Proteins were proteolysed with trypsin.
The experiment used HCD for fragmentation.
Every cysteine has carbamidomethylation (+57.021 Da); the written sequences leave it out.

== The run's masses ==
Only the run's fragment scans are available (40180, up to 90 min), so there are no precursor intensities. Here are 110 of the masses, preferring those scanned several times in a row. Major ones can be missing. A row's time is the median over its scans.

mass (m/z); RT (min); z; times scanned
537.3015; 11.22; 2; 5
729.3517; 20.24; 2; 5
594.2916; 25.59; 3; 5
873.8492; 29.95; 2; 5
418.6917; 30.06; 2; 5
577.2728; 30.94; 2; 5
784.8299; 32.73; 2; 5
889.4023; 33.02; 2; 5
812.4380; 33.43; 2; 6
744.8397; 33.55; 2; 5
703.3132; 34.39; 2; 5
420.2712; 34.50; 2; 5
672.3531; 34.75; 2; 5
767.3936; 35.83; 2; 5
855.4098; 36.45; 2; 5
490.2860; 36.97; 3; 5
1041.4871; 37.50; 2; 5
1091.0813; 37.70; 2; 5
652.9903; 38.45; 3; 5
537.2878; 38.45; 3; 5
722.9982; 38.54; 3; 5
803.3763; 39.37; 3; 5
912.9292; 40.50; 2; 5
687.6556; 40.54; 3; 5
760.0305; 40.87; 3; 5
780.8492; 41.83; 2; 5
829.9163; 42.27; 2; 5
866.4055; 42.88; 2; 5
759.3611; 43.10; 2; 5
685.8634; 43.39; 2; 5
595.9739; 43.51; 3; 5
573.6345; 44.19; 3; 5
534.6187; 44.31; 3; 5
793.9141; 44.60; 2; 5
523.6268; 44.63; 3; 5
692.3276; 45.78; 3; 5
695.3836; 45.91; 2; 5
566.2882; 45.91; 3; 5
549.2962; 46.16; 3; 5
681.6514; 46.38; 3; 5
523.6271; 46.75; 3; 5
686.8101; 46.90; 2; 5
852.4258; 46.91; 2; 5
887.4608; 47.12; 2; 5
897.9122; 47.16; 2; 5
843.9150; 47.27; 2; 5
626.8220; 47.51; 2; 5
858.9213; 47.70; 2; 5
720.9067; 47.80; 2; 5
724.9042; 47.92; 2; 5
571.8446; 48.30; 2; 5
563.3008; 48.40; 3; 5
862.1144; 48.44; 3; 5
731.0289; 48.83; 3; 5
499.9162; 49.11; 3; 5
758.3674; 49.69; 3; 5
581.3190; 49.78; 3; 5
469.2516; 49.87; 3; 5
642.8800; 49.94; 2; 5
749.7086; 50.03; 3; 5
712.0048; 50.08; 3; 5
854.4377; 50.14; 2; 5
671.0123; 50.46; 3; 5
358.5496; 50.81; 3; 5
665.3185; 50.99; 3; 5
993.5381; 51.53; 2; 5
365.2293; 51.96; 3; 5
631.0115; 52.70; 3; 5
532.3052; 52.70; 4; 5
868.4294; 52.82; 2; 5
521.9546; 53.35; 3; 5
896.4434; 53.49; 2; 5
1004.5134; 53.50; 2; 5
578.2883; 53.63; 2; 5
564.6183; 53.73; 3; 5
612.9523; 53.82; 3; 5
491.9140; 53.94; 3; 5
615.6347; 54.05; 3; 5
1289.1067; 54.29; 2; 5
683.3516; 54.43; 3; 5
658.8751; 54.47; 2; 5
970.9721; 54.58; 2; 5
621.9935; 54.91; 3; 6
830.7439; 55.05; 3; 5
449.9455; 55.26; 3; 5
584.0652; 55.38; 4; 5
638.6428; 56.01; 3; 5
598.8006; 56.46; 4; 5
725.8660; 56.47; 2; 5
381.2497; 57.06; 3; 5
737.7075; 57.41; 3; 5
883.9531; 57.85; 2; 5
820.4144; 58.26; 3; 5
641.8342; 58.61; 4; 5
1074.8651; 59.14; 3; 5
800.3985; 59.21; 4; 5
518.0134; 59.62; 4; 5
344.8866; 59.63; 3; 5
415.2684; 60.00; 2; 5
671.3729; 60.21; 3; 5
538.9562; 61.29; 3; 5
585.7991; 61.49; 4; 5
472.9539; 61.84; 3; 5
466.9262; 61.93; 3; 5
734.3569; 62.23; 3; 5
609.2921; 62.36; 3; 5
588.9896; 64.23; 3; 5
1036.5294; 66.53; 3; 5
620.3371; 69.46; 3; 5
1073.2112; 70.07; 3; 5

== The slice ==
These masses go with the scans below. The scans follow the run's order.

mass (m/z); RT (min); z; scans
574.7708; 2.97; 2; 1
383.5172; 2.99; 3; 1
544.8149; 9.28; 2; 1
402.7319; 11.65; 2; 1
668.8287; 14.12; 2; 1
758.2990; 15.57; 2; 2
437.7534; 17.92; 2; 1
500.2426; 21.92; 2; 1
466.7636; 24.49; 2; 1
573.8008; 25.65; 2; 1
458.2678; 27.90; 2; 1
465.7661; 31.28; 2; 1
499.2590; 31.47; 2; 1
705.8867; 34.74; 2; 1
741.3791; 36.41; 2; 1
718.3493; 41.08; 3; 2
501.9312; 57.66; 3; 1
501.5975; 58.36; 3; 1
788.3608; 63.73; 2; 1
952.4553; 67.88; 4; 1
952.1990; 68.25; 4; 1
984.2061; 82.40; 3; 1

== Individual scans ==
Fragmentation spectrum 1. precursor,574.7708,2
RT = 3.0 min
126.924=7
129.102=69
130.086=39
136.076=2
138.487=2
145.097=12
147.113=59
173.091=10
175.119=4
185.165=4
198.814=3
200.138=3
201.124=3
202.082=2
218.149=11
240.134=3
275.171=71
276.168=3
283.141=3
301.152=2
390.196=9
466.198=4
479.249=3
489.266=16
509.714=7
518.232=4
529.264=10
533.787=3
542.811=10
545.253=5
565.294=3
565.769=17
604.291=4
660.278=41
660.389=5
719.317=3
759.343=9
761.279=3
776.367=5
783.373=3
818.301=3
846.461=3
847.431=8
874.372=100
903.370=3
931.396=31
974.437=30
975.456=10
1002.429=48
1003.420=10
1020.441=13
ID: ICRDDVDGAK [99%]
Peaks accounted for: 129.102 [y1-H2O], 130.086 [y1-NH3], 147.113 [y1], 200.138 [y2-H2O], 201.124 [y2-NH3], 218.149 [y2], 275.171 [y3], 390.196 [y4], 466.198 [b8++], 489.266 [y5], 509.714 [y9-NH3++], 518.232 [y9++], 545.253 [b4], 565.769 [p-H2O++], 604.291 [y6], 660.278 [b5], 719.317 [y7], 759.343 [b6], 874.372 [b7], 931.396 [b8], 974.437 [a9], 1002.429 [b9]

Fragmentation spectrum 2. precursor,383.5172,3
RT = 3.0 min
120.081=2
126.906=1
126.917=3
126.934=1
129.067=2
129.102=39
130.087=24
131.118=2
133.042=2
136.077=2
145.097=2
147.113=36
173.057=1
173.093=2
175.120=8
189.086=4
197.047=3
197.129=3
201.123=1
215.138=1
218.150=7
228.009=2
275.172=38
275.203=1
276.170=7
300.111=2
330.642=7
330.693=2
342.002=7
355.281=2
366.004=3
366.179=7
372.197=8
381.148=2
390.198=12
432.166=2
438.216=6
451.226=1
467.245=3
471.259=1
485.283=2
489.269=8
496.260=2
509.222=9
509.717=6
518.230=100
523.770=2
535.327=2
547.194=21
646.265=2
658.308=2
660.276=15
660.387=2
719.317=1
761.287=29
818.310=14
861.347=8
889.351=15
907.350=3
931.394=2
Same neutral mass as scan 1, at another charge and at about the same time. Shared peaks include scan 1's b8, y1, y2, y3, y4, y5, y7 and y9++.
ID: ICRDDVDGAK [99%]
Peaks accounted for: 129.067 [GA internal], 129.102 [y1-H2O], 130.087 [y1-NH3], 133.042 [immonium C(cam)], 147.113 [y1], 173.057 [DG internal], 201.123 [y2-NH3], 218.150 [y2], 275.172 [y3], 330.642 [b5++], 390.198 [y4], 432.166 [CRD internal], 438.216 [y8++], 471.259 [y5-H2O], 489.269 [y5], 509.222 [y9-H2O++], 509.717 [y9-NH3++], 518.230 [y9++], 547.194 [CRDD internal], 660.276 [b5], 719.317 [y7], 931.394 [b8]

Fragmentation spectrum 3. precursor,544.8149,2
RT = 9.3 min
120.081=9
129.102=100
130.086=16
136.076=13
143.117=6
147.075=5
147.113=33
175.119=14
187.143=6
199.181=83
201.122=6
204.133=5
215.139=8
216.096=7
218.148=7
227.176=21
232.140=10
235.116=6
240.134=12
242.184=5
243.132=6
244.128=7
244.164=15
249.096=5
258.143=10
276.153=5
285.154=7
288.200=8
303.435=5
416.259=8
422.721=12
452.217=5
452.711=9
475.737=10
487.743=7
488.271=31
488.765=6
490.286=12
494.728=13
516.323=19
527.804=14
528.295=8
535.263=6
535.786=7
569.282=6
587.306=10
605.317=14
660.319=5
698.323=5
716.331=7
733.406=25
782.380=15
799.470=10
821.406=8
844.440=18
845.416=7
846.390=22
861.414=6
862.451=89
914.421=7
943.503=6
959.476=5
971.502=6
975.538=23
ID: IIEKDTLEK [99%]
Peaks accounted for: 129.102 [y1-H2O], 130.086 [y1-NH3], 147.113 [y1], 187.143 [TL-CO internal], 199.181 [a2], 215.139 [TL internal], 227.176 [b2], 243.132 [IE internal], 244.128 [KD internal], 258.143 [y2-H2O], 276.153 [y2], 422.721 [y7-H2O++], 488.271 [y8++], 490.286 [y4], 587.306 [y5-H2O], 605.317 [y5], 733.406 [y6], 844.440 [y7-H2O], 845.416 [y7-NH3], 862.451 [y7], 975.538 [y8]

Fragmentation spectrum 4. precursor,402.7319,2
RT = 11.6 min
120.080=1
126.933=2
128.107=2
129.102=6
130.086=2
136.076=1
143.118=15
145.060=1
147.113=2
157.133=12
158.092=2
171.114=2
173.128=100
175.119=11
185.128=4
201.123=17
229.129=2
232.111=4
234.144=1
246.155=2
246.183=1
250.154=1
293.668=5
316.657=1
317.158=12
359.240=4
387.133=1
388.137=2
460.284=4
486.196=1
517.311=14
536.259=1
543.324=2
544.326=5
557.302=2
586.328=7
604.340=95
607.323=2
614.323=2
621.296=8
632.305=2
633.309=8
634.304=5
ID: SLSGTIAR [95%]
Peaks accounted for: 145.060 [SG internal], 157.133 [IA-CO internal], 158.092 [y1-NH3], 173.128 [a2], 175.119 [y1], 185.128 [IA internal], 201.123 [b2], 229.129 [y2-NH3], 246.155 [y2], 250.154 [y5-H2O++], 293.668 [y6-H2O++], 359.240 [y3], 460.284 [y4], 517.311 [y5], 586.328 [y6-H2O], 604.340 [y6]

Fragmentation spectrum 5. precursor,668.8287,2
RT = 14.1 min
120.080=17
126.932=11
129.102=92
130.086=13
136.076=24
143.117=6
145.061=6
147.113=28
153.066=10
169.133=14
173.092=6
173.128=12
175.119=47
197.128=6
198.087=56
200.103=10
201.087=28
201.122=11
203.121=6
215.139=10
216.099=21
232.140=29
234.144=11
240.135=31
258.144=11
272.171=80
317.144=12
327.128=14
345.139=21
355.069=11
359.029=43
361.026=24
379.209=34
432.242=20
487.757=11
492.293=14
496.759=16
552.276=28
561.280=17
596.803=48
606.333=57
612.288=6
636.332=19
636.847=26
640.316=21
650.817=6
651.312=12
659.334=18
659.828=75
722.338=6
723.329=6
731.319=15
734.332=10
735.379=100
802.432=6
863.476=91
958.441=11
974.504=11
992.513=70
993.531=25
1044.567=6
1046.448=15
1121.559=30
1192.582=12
ID: GSAEEKENLFGR [99%]
Peaks accounted for: 120.080 [immonium F], 145.061 [b2], 173.092 [AE-CO internal], 175.119 [y1], 198.087 [b3-H2O], 201.087 [AE internal], 216.099 [b3], 232.140 [y2], 240.135 [EK-H2O internal], 258.144 [EK internal], 317.144 [a4], 327.128 [b4-H2O], 345.139 [b4], 379.209 [y3], 432.242 [y7++], 487.757 [y8-H2O++], 492.293 [y4], 496.759 [y8++], 552.276 [y9-H2O++], 561.280 [y9++], 596.803 [y10++], 606.333 [y5], 640.316 [y11++], 659.828 [p-H2O++], 731.319 [b7], 735.379 [y6], 863.476 [y7], 958.441 [b9], 974.504 [y8-H2O], 992.513 [y8], 1121.559 [y9], 1192.582 [y10]

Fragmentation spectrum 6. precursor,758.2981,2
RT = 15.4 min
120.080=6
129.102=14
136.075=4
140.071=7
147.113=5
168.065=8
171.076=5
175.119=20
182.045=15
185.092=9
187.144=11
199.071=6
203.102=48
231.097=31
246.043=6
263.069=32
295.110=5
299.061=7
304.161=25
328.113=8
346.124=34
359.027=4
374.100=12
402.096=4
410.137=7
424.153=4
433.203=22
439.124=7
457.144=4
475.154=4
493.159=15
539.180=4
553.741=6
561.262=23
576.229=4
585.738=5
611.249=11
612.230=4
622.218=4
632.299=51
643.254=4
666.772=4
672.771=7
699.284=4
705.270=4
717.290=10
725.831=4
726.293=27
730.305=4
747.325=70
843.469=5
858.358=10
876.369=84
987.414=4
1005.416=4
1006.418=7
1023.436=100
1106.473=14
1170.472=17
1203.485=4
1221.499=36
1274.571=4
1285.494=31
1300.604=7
ID: TEDM(+15.99)FEDAQEER [99%]
Peaks accounted for: 120.080 [immonium F], 175.119 [y1], 203.102 [a2], 231.097 [b2], 263.069 [DM(+15.99) internal], 295.110 [M(+15.99)F internal], 304.161 [y2], 328.113 [b3-H2O], 346.124 [b3], 410.137 [DM(+15.99)F internal], 424.153 [M(+15.99)FE internal], 433.203 [y3], 493.159 [b4], 539.180 [EDM(+15.99)F internal], 553.741 [y9-CH4SO++], 561.262 [y4], 576.229 [b5-CH4SO], 585.738 [y9++], 611.249 [y10-CH4SO++], 622.218 [b5-H2O], 632.299 [y5], 643.254 [y10++], 705.270 [b6-CH4SO], 726.293 [p-CH4SO++], 730.305 [y6-NH3], 747.325 [y6], 858.358 [y7-H2O], 876.369 [y7], 1006.418 [y8-NH3], 1023.436 [y8], 1106.473 [y9-CH4SO], 1170.472 [y9], 1221.499 [y10-CH4SO], 1285.494 [y10]

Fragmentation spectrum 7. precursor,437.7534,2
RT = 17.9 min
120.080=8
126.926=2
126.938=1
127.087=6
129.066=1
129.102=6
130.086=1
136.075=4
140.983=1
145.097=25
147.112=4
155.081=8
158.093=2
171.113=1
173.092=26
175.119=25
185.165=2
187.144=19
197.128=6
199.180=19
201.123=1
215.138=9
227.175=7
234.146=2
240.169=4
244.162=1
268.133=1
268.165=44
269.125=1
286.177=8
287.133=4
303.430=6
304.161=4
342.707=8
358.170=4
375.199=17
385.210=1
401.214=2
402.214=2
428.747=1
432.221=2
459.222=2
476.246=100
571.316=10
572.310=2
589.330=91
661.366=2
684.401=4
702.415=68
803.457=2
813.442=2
ID: ATLLTAER [99%]
Peaks accounted for: 145.097 [a2], 155.081 [b2-H2O], 158.093 [y1-NH3], 173.092 [b2], 175.119 [y1], 187.144 [TL-CO internal], 197.128 [TL-H2O internal], 199.180 [LL-CO internal], 215.138 [TL internal], 227.175 [LL internal], 268.165 [b3-H2O], 286.177 [b3], 287.133 [y2-NH3], 304.161 [y2], 342.707 [y6-H2O++], 358.170 [y3-NH3], 375.199 [y3], 428.747 [p-H2O++], 459.222 [y4-NH3], 476.246 [y4], 571.316 [y5-H2O], 589.330 [y5], 684.401 [y6-H2O], 702.415 [y6], 803.457 [y7]

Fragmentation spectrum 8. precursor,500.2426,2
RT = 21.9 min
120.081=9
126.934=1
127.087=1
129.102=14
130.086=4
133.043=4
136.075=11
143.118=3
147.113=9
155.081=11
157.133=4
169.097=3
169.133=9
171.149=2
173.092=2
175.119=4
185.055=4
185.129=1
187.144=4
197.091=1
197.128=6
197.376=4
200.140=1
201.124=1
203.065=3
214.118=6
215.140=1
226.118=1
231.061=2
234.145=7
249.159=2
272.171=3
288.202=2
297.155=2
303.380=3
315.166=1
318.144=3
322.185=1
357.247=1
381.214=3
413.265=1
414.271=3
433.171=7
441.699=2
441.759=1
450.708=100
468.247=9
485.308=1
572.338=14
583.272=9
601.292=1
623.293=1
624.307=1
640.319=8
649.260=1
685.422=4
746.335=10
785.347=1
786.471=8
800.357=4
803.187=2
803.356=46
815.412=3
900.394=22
ID: VPGYDSFSK [99%]
Peaks accounted for: 120.081 [immonium F], 127.087 [PG-CO internal], 129.102 [y1-H2O], 130.086 [y1-NH3], 136.075 [immonium Y], 147.113 [y1], 155.081 [PG internal], 169.133 [a2], 185.055 [DS-H2O internal], 197.128 [b2], 203.065 [DS internal], 234.145 [y2], 318.144 [PGY internal], 381.214 [y3], 433.171 [PGYD internal], 441.699 [y8-H2O++], 450.708 [y8++], 468.247 [y4], 583.272 [y5], 746.335 [y6], 785.347 [y7-H2O], 803.356 [y7]

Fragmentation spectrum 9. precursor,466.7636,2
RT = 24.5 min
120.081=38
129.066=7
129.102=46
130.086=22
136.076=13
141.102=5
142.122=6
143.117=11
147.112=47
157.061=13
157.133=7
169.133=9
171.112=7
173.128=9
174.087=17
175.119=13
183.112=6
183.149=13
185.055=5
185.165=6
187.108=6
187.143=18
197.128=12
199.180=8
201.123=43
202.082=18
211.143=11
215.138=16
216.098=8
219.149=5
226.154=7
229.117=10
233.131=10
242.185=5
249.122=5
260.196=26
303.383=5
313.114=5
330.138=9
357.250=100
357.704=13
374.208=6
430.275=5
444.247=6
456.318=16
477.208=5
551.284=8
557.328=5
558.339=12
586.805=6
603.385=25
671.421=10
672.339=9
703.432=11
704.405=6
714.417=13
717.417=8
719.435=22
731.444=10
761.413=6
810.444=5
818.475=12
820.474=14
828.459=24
ID: NSQFVPLK [99%]
Peaks accounted for: 120.081 [immonium F], 129.102 [y1-H2O], 130.086 [y1-NH3], 147.112 [y1], 169.133 [VP-CO internal], 174.087 [a2], 183.149 [PL-CO internal], 185.055 [b2-NH3], 197.128 [VP internal], 202.082 [b2], 211.143 [PL internal], 216.098 [SQ internal], 242.185 [y2-H2O], 260.196 [y2], 313.114 [b3-NH3], 330.138 [b3], 357.250 [y3], 456.318 [y4], 477.208 [b4], 603.385 [y5], 714.417 [y6-NH3], 731.444 [y6], 818.475 [y7]

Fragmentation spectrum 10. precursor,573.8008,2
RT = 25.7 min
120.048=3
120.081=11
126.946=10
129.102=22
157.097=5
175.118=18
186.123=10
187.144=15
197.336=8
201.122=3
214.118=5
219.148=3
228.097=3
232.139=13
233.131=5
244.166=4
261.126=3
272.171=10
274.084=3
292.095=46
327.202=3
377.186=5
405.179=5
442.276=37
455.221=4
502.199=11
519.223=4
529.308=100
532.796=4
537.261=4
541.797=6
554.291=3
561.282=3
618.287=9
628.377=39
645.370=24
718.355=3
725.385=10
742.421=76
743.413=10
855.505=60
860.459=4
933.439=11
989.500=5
ID: SGM(+15.99)LNVSPIGR [99%]
Peaks accounted for: 175.118 [y1], 186.123 [NV-CO internal], 214.118 [NV internal], 228.097 [b3-CH4SO], 232.139 [y2], 233.131 [M(+15.99)L-CO internal], 261.126 [M(+15.99)L internal], 274.084 [b3-H2O], 292.095 [b3], 327.202 [LNV internal], 377.186 [a4], 405.179 [b4], 442.276 [y4], 455.221 [b5-CH4SO], 502.199 [b5-NH3], 519.223 [b5], 529.308 [y5], 541.797 [p-CH4SO++], 554.291 [b6-CH4SO], 618.287 [b6], 628.377 [y6], 725.385 [y7-NH3], 742.421 [y7], 855.505 [y8]

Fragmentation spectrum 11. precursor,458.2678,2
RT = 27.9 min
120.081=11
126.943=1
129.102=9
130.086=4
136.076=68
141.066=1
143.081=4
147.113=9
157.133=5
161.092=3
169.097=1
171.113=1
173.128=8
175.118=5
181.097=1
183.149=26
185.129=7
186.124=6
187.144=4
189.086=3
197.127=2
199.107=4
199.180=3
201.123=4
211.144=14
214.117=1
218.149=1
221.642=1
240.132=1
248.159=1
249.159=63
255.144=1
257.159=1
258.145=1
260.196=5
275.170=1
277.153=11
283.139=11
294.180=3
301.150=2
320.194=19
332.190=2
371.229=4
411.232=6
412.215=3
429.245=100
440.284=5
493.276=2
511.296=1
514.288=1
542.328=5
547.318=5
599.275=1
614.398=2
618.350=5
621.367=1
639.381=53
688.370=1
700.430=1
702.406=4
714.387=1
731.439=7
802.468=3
ID: YLPLPGQK [99%]
Peaks accounted for: 129.102 [y1-H2O], 130.086 [y1-NH3], 136.076 [immonium Y], 147.113 [y1], 183.149 [LP-CO internal], 211.144 [LP internal], 249.159 [a2], 257.159 [y2-H2O], 258.145 [y2-NH3], 275.170 [y2], 277.153 [b2], 283.139 [PGQ internal], 320.194 [y6++], 332.190 [y3], 411.232 [y4-H2O], 412.215 [y4-NH3], 429.245 [y4], 493.276 [PLPGQ internal], 542.328 [y5], 639.381 [y6]

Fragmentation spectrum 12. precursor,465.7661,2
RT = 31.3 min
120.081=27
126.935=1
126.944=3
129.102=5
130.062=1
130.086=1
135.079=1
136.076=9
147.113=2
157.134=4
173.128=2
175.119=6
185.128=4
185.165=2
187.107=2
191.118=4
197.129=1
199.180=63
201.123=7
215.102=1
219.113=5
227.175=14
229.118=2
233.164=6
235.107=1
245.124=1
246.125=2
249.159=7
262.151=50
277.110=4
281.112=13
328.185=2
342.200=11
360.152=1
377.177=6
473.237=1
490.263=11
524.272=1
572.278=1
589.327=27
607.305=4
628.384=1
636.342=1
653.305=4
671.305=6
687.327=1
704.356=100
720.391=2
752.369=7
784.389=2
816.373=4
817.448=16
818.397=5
ID: IIDVIDSR [99%]
Peaks accounted for: 175.119 [y1], 187.107 [DV-CO internal], 199.180 [a2], 201.123 [ID-CO internal], 215.102 [DV internal], 227.175 [b2], 229.118 [ID internal], 245.124 [y2-NH3], 262.151 [y2], 328.185 [IDV internal], 342.200 [b3], 360.152 [y3-NH3], 377.177 [y3], 473.237 [y4-NH3], 490.263 [y4], 589.327 [y5], 687.327 [y6-NH3], 704.356 [y6], 817.448 [y7]

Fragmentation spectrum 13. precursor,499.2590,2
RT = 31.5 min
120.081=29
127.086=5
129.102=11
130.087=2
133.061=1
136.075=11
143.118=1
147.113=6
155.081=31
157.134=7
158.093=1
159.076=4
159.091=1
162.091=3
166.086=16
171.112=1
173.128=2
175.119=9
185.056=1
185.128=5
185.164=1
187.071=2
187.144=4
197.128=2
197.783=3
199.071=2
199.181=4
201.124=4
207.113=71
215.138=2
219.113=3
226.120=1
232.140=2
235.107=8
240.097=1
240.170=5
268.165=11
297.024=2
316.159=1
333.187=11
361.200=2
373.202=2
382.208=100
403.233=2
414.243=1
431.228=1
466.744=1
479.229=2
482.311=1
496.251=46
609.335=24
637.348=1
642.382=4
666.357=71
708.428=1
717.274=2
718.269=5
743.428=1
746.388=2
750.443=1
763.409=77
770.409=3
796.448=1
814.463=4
ID: SFPGIYTGR [99%]
Peaks accounted for: 120.081 [immonium F], 127.086 [PG-CO internal], 136.075 [immonium Y], 143.118 [GI-CO internal], 155.081 [PG internal], 158.093 [y1-NH3], 159.076 [TG internal], 171.112 [GI internal], 175.119 [y1], 207.113 [a2], 232.140 [y2], 235.107 [b2], 268.165 [PGI internal], 316.159 [y3-NH3], 333.187 [y3], 373.202 [y7-H2O++], 382.208 [y7++], 431.228 [PGIY internal], 479.229 [y4-NH3], 496.251 [y4], 609.335 [y5], 666.357 [y6], 746.388 [y7-NH3], 763.409 [y7]

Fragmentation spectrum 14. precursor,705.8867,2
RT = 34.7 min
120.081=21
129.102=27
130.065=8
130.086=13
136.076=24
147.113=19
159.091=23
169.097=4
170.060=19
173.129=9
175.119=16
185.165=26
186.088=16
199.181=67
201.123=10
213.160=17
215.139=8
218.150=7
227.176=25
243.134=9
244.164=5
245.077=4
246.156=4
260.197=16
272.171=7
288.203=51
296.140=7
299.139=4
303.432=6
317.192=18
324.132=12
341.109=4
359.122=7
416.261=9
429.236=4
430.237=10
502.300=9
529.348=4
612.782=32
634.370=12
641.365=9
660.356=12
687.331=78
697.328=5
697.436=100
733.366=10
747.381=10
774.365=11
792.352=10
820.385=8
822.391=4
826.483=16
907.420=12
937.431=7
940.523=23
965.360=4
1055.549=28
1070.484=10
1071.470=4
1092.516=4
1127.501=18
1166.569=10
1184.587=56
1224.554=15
ID: LIEDNEPALVAAR [99%]
Peaks accounted for: 175.119 [y1], 199.181 [a2], 227.176 [b2], 246.156 [y2], 317.192 [y3], 341.109 [EDN-H2O internal], 359.122 [EDN internal], 416.261 [y4], 529.348 [y5], 697.436 [y7], 826.483 [y8], 940.523 [y9], 1055.549 [y10], 1166.569 [y11-H2O], 1184.587 [y11]

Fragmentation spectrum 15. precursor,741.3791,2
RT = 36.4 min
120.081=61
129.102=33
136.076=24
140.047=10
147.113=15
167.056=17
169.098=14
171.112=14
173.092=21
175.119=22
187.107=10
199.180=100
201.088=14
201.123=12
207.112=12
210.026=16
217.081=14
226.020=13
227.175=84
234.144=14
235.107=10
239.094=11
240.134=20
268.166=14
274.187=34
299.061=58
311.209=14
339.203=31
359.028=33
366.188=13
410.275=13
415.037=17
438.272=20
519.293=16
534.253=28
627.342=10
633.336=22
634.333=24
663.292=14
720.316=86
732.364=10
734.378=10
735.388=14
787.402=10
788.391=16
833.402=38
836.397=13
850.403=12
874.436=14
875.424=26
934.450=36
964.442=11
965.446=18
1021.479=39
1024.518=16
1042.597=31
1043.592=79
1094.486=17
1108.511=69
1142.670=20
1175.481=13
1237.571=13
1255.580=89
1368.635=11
ID: ILFSSTLGEGNESK [99%]
Peaks accounted for: 120.081 [immonium F], 129.102 [y1-H2O], 147.113 [y1], 171.112 [LG internal], 199.180 [a2], 207.112 [FS-CO internal], 217.081 [ES internal], 227.175 [b2], 234.144 [y2], 235.107 [FS internal], 534.253 [y5], 663.292 [y6], 720.316 [y7], 833.402 [y8], 934.450 [y9], 1021.479 [y10], 1108.511 [y11], 1237.571 [y12-H2O], 1255.580 [y12]

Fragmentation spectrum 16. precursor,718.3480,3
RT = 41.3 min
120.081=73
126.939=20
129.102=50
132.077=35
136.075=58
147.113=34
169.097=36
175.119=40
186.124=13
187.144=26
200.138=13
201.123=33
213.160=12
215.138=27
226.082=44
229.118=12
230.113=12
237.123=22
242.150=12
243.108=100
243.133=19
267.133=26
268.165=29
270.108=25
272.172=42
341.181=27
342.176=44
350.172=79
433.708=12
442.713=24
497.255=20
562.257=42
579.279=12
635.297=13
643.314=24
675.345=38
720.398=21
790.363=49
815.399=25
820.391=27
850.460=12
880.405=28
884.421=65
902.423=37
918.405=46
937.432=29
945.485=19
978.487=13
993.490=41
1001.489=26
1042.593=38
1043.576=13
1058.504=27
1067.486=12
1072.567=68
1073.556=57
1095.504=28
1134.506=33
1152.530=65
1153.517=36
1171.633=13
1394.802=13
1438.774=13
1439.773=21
ID: RGTGGVDTASVGGTFDISNADR [90%]
Peaks accounted for: 120.081 [immonium F], 175.119 [y1], 442.713 [b10-H2O++], 562.257 [y5], 643.314 [b7], 675.345 [y6], 790.363 [y7], 815.399 [b9], 884.421 [b10-H2O], 902.423 [b10], 937.432 [y8], 1001.489 [b11], 1058.504 [b12], 1095.504 [y10], 1134.506 [y11-H2O], 1152.530 [y11]

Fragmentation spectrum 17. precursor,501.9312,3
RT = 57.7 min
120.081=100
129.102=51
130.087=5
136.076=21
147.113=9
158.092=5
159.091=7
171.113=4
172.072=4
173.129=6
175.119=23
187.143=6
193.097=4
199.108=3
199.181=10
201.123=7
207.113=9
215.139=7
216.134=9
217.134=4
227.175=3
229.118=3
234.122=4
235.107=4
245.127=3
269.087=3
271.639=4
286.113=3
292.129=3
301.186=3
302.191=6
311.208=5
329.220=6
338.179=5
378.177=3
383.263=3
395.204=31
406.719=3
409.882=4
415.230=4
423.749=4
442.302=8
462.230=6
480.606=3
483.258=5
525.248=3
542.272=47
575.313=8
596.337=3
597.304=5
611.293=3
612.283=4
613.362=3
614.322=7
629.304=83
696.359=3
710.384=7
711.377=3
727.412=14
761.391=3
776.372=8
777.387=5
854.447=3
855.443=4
ID: SKLIGNNFSFGYR selected as M+1 [98%]
Peaks accounted for: 120.081 [immonium F], 136.076 [immonium Y], 158.092 [y1-NH3], 171.113 [IG internal], 172.072 [GN internal], 175.119 [y1], 199.108 [b2-NH3], 199.181 [LI-CO internal], 207.113 [FS-CO internal], 216.134 [b2], 227.175 [LI internal], 235.107 [FS internal], 271.639 [y4++], 286.113 [GNN internal], 292.129 [SFG internal], 311.208 [b3-H2O], 329.220 [b3], 338.179 [y2], 378.177 [y3-NH3], 395.204 [y3], 442.302 [b4], 525.248 [y4-NH3], 542.272 [y4], 596.337 [b6-NH3], 611.293 [y5-H2O], 612.283 [y5-NH3], 613.362 [b6], 629.304 [y5], 710.384 [b7-NH3], 727.412 [b7], 776.372 [y6]

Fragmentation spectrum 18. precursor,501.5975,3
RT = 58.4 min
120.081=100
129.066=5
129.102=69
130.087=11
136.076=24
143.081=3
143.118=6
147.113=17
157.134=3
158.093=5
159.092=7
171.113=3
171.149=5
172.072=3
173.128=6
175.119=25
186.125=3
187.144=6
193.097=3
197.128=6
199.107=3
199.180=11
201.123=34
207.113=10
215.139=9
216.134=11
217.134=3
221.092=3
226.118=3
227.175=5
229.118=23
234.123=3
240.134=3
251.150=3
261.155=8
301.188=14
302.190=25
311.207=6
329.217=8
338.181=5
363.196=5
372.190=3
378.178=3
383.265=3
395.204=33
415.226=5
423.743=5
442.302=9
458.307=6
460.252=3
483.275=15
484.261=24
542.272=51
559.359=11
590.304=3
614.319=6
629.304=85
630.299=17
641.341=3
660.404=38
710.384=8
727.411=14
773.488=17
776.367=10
ID: SKLIGNNFSFGYR [99%]
Peaks accounted for: 120.081 [immonium F], 136.076 [immonium Y], 143.118 [IG-CO internal], 158.093 [y1-NH3], 171.113 [IG internal], 172.072 [GN internal], 175.119 [y1], 193.097 [GY-CO internal], 199.107 [b2-NH3], 199.180 [LI-CO internal], 216.134 [b2], 221.092 [GY internal], 227.175 [LI internal], 311.207 [b3-H2O], 329.217 [b3], 338.181 [y2], 378.178 [y3-NH3], 395.204 [y3], 442.302 [b4], 542.272 [y4], 629.304 [y5], 710.384 [b7-NH3], 727.411 [b7], 776.367 [y6]

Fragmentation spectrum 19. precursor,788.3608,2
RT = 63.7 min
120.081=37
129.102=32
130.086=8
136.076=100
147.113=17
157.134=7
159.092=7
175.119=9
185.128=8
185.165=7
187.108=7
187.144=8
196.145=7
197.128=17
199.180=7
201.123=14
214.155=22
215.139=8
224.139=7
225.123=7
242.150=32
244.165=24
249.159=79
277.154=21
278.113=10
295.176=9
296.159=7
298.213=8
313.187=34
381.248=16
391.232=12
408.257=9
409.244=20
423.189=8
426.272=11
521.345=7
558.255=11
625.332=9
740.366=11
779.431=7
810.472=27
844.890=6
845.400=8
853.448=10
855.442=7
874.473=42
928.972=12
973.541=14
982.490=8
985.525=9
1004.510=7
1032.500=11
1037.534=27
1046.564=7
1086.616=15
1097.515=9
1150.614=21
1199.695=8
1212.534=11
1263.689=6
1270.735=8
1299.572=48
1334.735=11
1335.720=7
ID: YLSDDELDSFFPK [99%]
Peaks accounted for: 120.081 [immonium F], 129.102 [y1-H2O], 130.086 [y1-NH3], 136.076 [immonium Y], 147.113 [y1], 244.165 [y2], 249.159 [a2], 277.154 [b2], 391.232 [y3], 625.332 [y5], 740.366 [y6], 853.448 [y7], 982.490 [y8], 1097.515 [y9], 1212.534 [y10], 1299.572 [y11]
Apparently also in the isolation window: QLAILYPM(+15.99)VVDVAK/2 at m/z 788.45, with 242.150 [b2], 313.187 [b3], 426.272 [b4], 874.473 [y8], 1037.534 [y9], 1150.614 [y10], 1334.735 [y12]

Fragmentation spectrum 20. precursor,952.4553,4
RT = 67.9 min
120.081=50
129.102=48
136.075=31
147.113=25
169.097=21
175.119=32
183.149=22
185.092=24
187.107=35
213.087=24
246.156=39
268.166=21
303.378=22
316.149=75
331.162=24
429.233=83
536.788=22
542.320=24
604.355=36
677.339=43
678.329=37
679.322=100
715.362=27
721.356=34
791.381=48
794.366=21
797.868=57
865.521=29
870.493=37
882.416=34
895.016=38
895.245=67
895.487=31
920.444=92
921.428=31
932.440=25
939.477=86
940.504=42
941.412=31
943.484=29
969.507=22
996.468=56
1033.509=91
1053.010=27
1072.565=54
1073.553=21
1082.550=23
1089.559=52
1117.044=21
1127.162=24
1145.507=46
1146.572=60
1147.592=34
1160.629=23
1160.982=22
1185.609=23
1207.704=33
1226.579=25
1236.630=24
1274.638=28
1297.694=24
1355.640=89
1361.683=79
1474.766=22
ID: KGEETVAGKGGGSSSFDPATQIGAM(+15.99)APLGFFDPAGFCK selected as M+1 [90%]
Peaks accounted for: 120.081 [immonium F], 129.102 [y1-H2O], 147.113 [y1], 169.097 [b2-NH3], 268.166 [PLG internal], 678.329 [y12++], 679.322 [y6], 715.362 [b7], 721.356 [b23+++], 797.868 [b17++], 932.440 [b20++], 939.477 [b10-H2O], 941.412 [y8], 996.468 [b21++], 1053.010 [b22++], 1117.044 [b24++], 1145.507 [y10], 1226.579 [y37+++], 1355.640 [y12]

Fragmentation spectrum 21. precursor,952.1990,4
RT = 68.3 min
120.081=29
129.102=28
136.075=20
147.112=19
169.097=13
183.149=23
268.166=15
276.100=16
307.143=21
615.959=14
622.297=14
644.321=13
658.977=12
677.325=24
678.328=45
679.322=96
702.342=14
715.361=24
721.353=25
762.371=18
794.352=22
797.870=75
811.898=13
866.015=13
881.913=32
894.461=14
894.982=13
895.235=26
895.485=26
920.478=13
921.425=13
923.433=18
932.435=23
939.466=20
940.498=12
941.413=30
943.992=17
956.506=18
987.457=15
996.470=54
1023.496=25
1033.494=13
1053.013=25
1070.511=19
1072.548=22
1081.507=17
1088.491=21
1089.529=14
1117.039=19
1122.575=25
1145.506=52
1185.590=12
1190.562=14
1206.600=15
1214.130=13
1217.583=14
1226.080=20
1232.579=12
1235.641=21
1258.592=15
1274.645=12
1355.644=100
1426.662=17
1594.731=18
ID: KGEETVAGKGGGSSSFDPATQIGAM(+15.99)APLGFFDPAGFCK [99%]
Peaks accounted for: 120.081 [immonium F], 129.102 [y1-H2O], 147.112 [y1], 169.097 [b2-NH3], 268.166 [PLG internal], 276.100 [GAM(+15.99) internal], 307.143 [y2], 644.321 [b6], 677.325 [PLGFFD internal], 678.328 [y12++], 679.322 [y6], 702.342 [b22+++], 715.361 [b7], 721.353 [b23+++], 794.352 [y7], 797.870 [b17++], 881.913 [b19++], 923.433 [b20-H2O++], 932.435 [b20++], 941.413 [y8], 987.457 [b21-H2O++], 996.470 [b21++], 1053.013 [b22++], 1081.507 [b23++], 1088.491 [y9], 1117.039 [b24++], 1145.506 [y10], 1190.562 [b25++], 1226.080 [b26++], 1258.592 [y11], 1355.644 [y12], 1426.662 [y13], 1594.731 [b17]

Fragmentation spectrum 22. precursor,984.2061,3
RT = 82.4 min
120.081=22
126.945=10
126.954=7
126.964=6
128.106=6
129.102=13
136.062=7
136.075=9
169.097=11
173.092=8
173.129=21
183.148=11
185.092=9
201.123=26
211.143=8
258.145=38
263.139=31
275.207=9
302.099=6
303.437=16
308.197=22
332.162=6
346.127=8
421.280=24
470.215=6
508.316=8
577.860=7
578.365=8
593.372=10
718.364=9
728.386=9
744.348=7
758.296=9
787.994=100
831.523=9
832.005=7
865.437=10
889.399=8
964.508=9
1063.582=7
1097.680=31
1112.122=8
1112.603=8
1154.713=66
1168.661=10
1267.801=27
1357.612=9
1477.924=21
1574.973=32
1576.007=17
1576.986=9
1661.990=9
ID: VTN(+0.98)GELIDWCVSPPIIGPLTGLIVEKK selected as M+1 [90%]
Peaks accounted for: 129.102 [y1-H2O], 173.129 [a2], 183.148 [PI-CO internal], 185.092 [SP internal], 201.123 [b2], 211.143 [PI internal], 258.145 [EK internal], 275.207 [y2], 302.099 [N(+0.98)GE internal], 308.197 [PPI internal], 421.280 [PPII internal], 577.860 [y11++], 578.365 [y11++ isotope], 728.386 [b7], 787.994 [y15++], 831.523 [y16++], 1097.680 [y10], 1154.713 [y11], 1267.801 [y12], 1357.612 [b12-H2O], 1477.924 [y14], 1574.973 [y15], 1661.990 [y16]

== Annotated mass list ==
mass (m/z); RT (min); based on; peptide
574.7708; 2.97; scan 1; ICRDDVDGAK
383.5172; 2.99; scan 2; ICRDDVDGAK
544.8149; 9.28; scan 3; IIEKDTLEK
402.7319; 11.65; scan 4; SLSGTIAR
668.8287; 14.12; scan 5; GSAEEKENLFGR
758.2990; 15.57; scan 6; TEDM(+15.99)FEDAQEER
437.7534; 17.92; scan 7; ATLLTAER
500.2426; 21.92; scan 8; VPGYDSFSK
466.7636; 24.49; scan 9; NSQFVPLK
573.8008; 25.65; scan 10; SGM(+15.99)LNVSPIGR
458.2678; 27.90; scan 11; YLPLPGQK
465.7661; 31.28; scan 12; IIDVIDSR
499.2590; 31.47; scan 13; SFPGIYTGR
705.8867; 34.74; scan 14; LIEDNEPALVAAR
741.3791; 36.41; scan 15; ILFSSTLGEGNESK
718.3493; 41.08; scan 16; RGTGGVDTASVGGTFDISNADR
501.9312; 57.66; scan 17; SKLIGNNFSFGYR selected as M+1
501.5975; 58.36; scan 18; SKLIGNNFSFGYR
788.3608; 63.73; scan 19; YLSDDELDSFFPK
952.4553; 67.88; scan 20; KGEETVAGKGGGSSSFDPATQIGAM(+15.99)APLGFFDPAGFCK selected as M+1
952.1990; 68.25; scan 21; KGEETVAGKGGGSSSFDPATQIGAM(+15.99)APLGFFDPAGFCK
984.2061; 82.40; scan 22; VTN(+0.98)GELIDWCVSPPIIGPLTGLIVEKK selected as M+1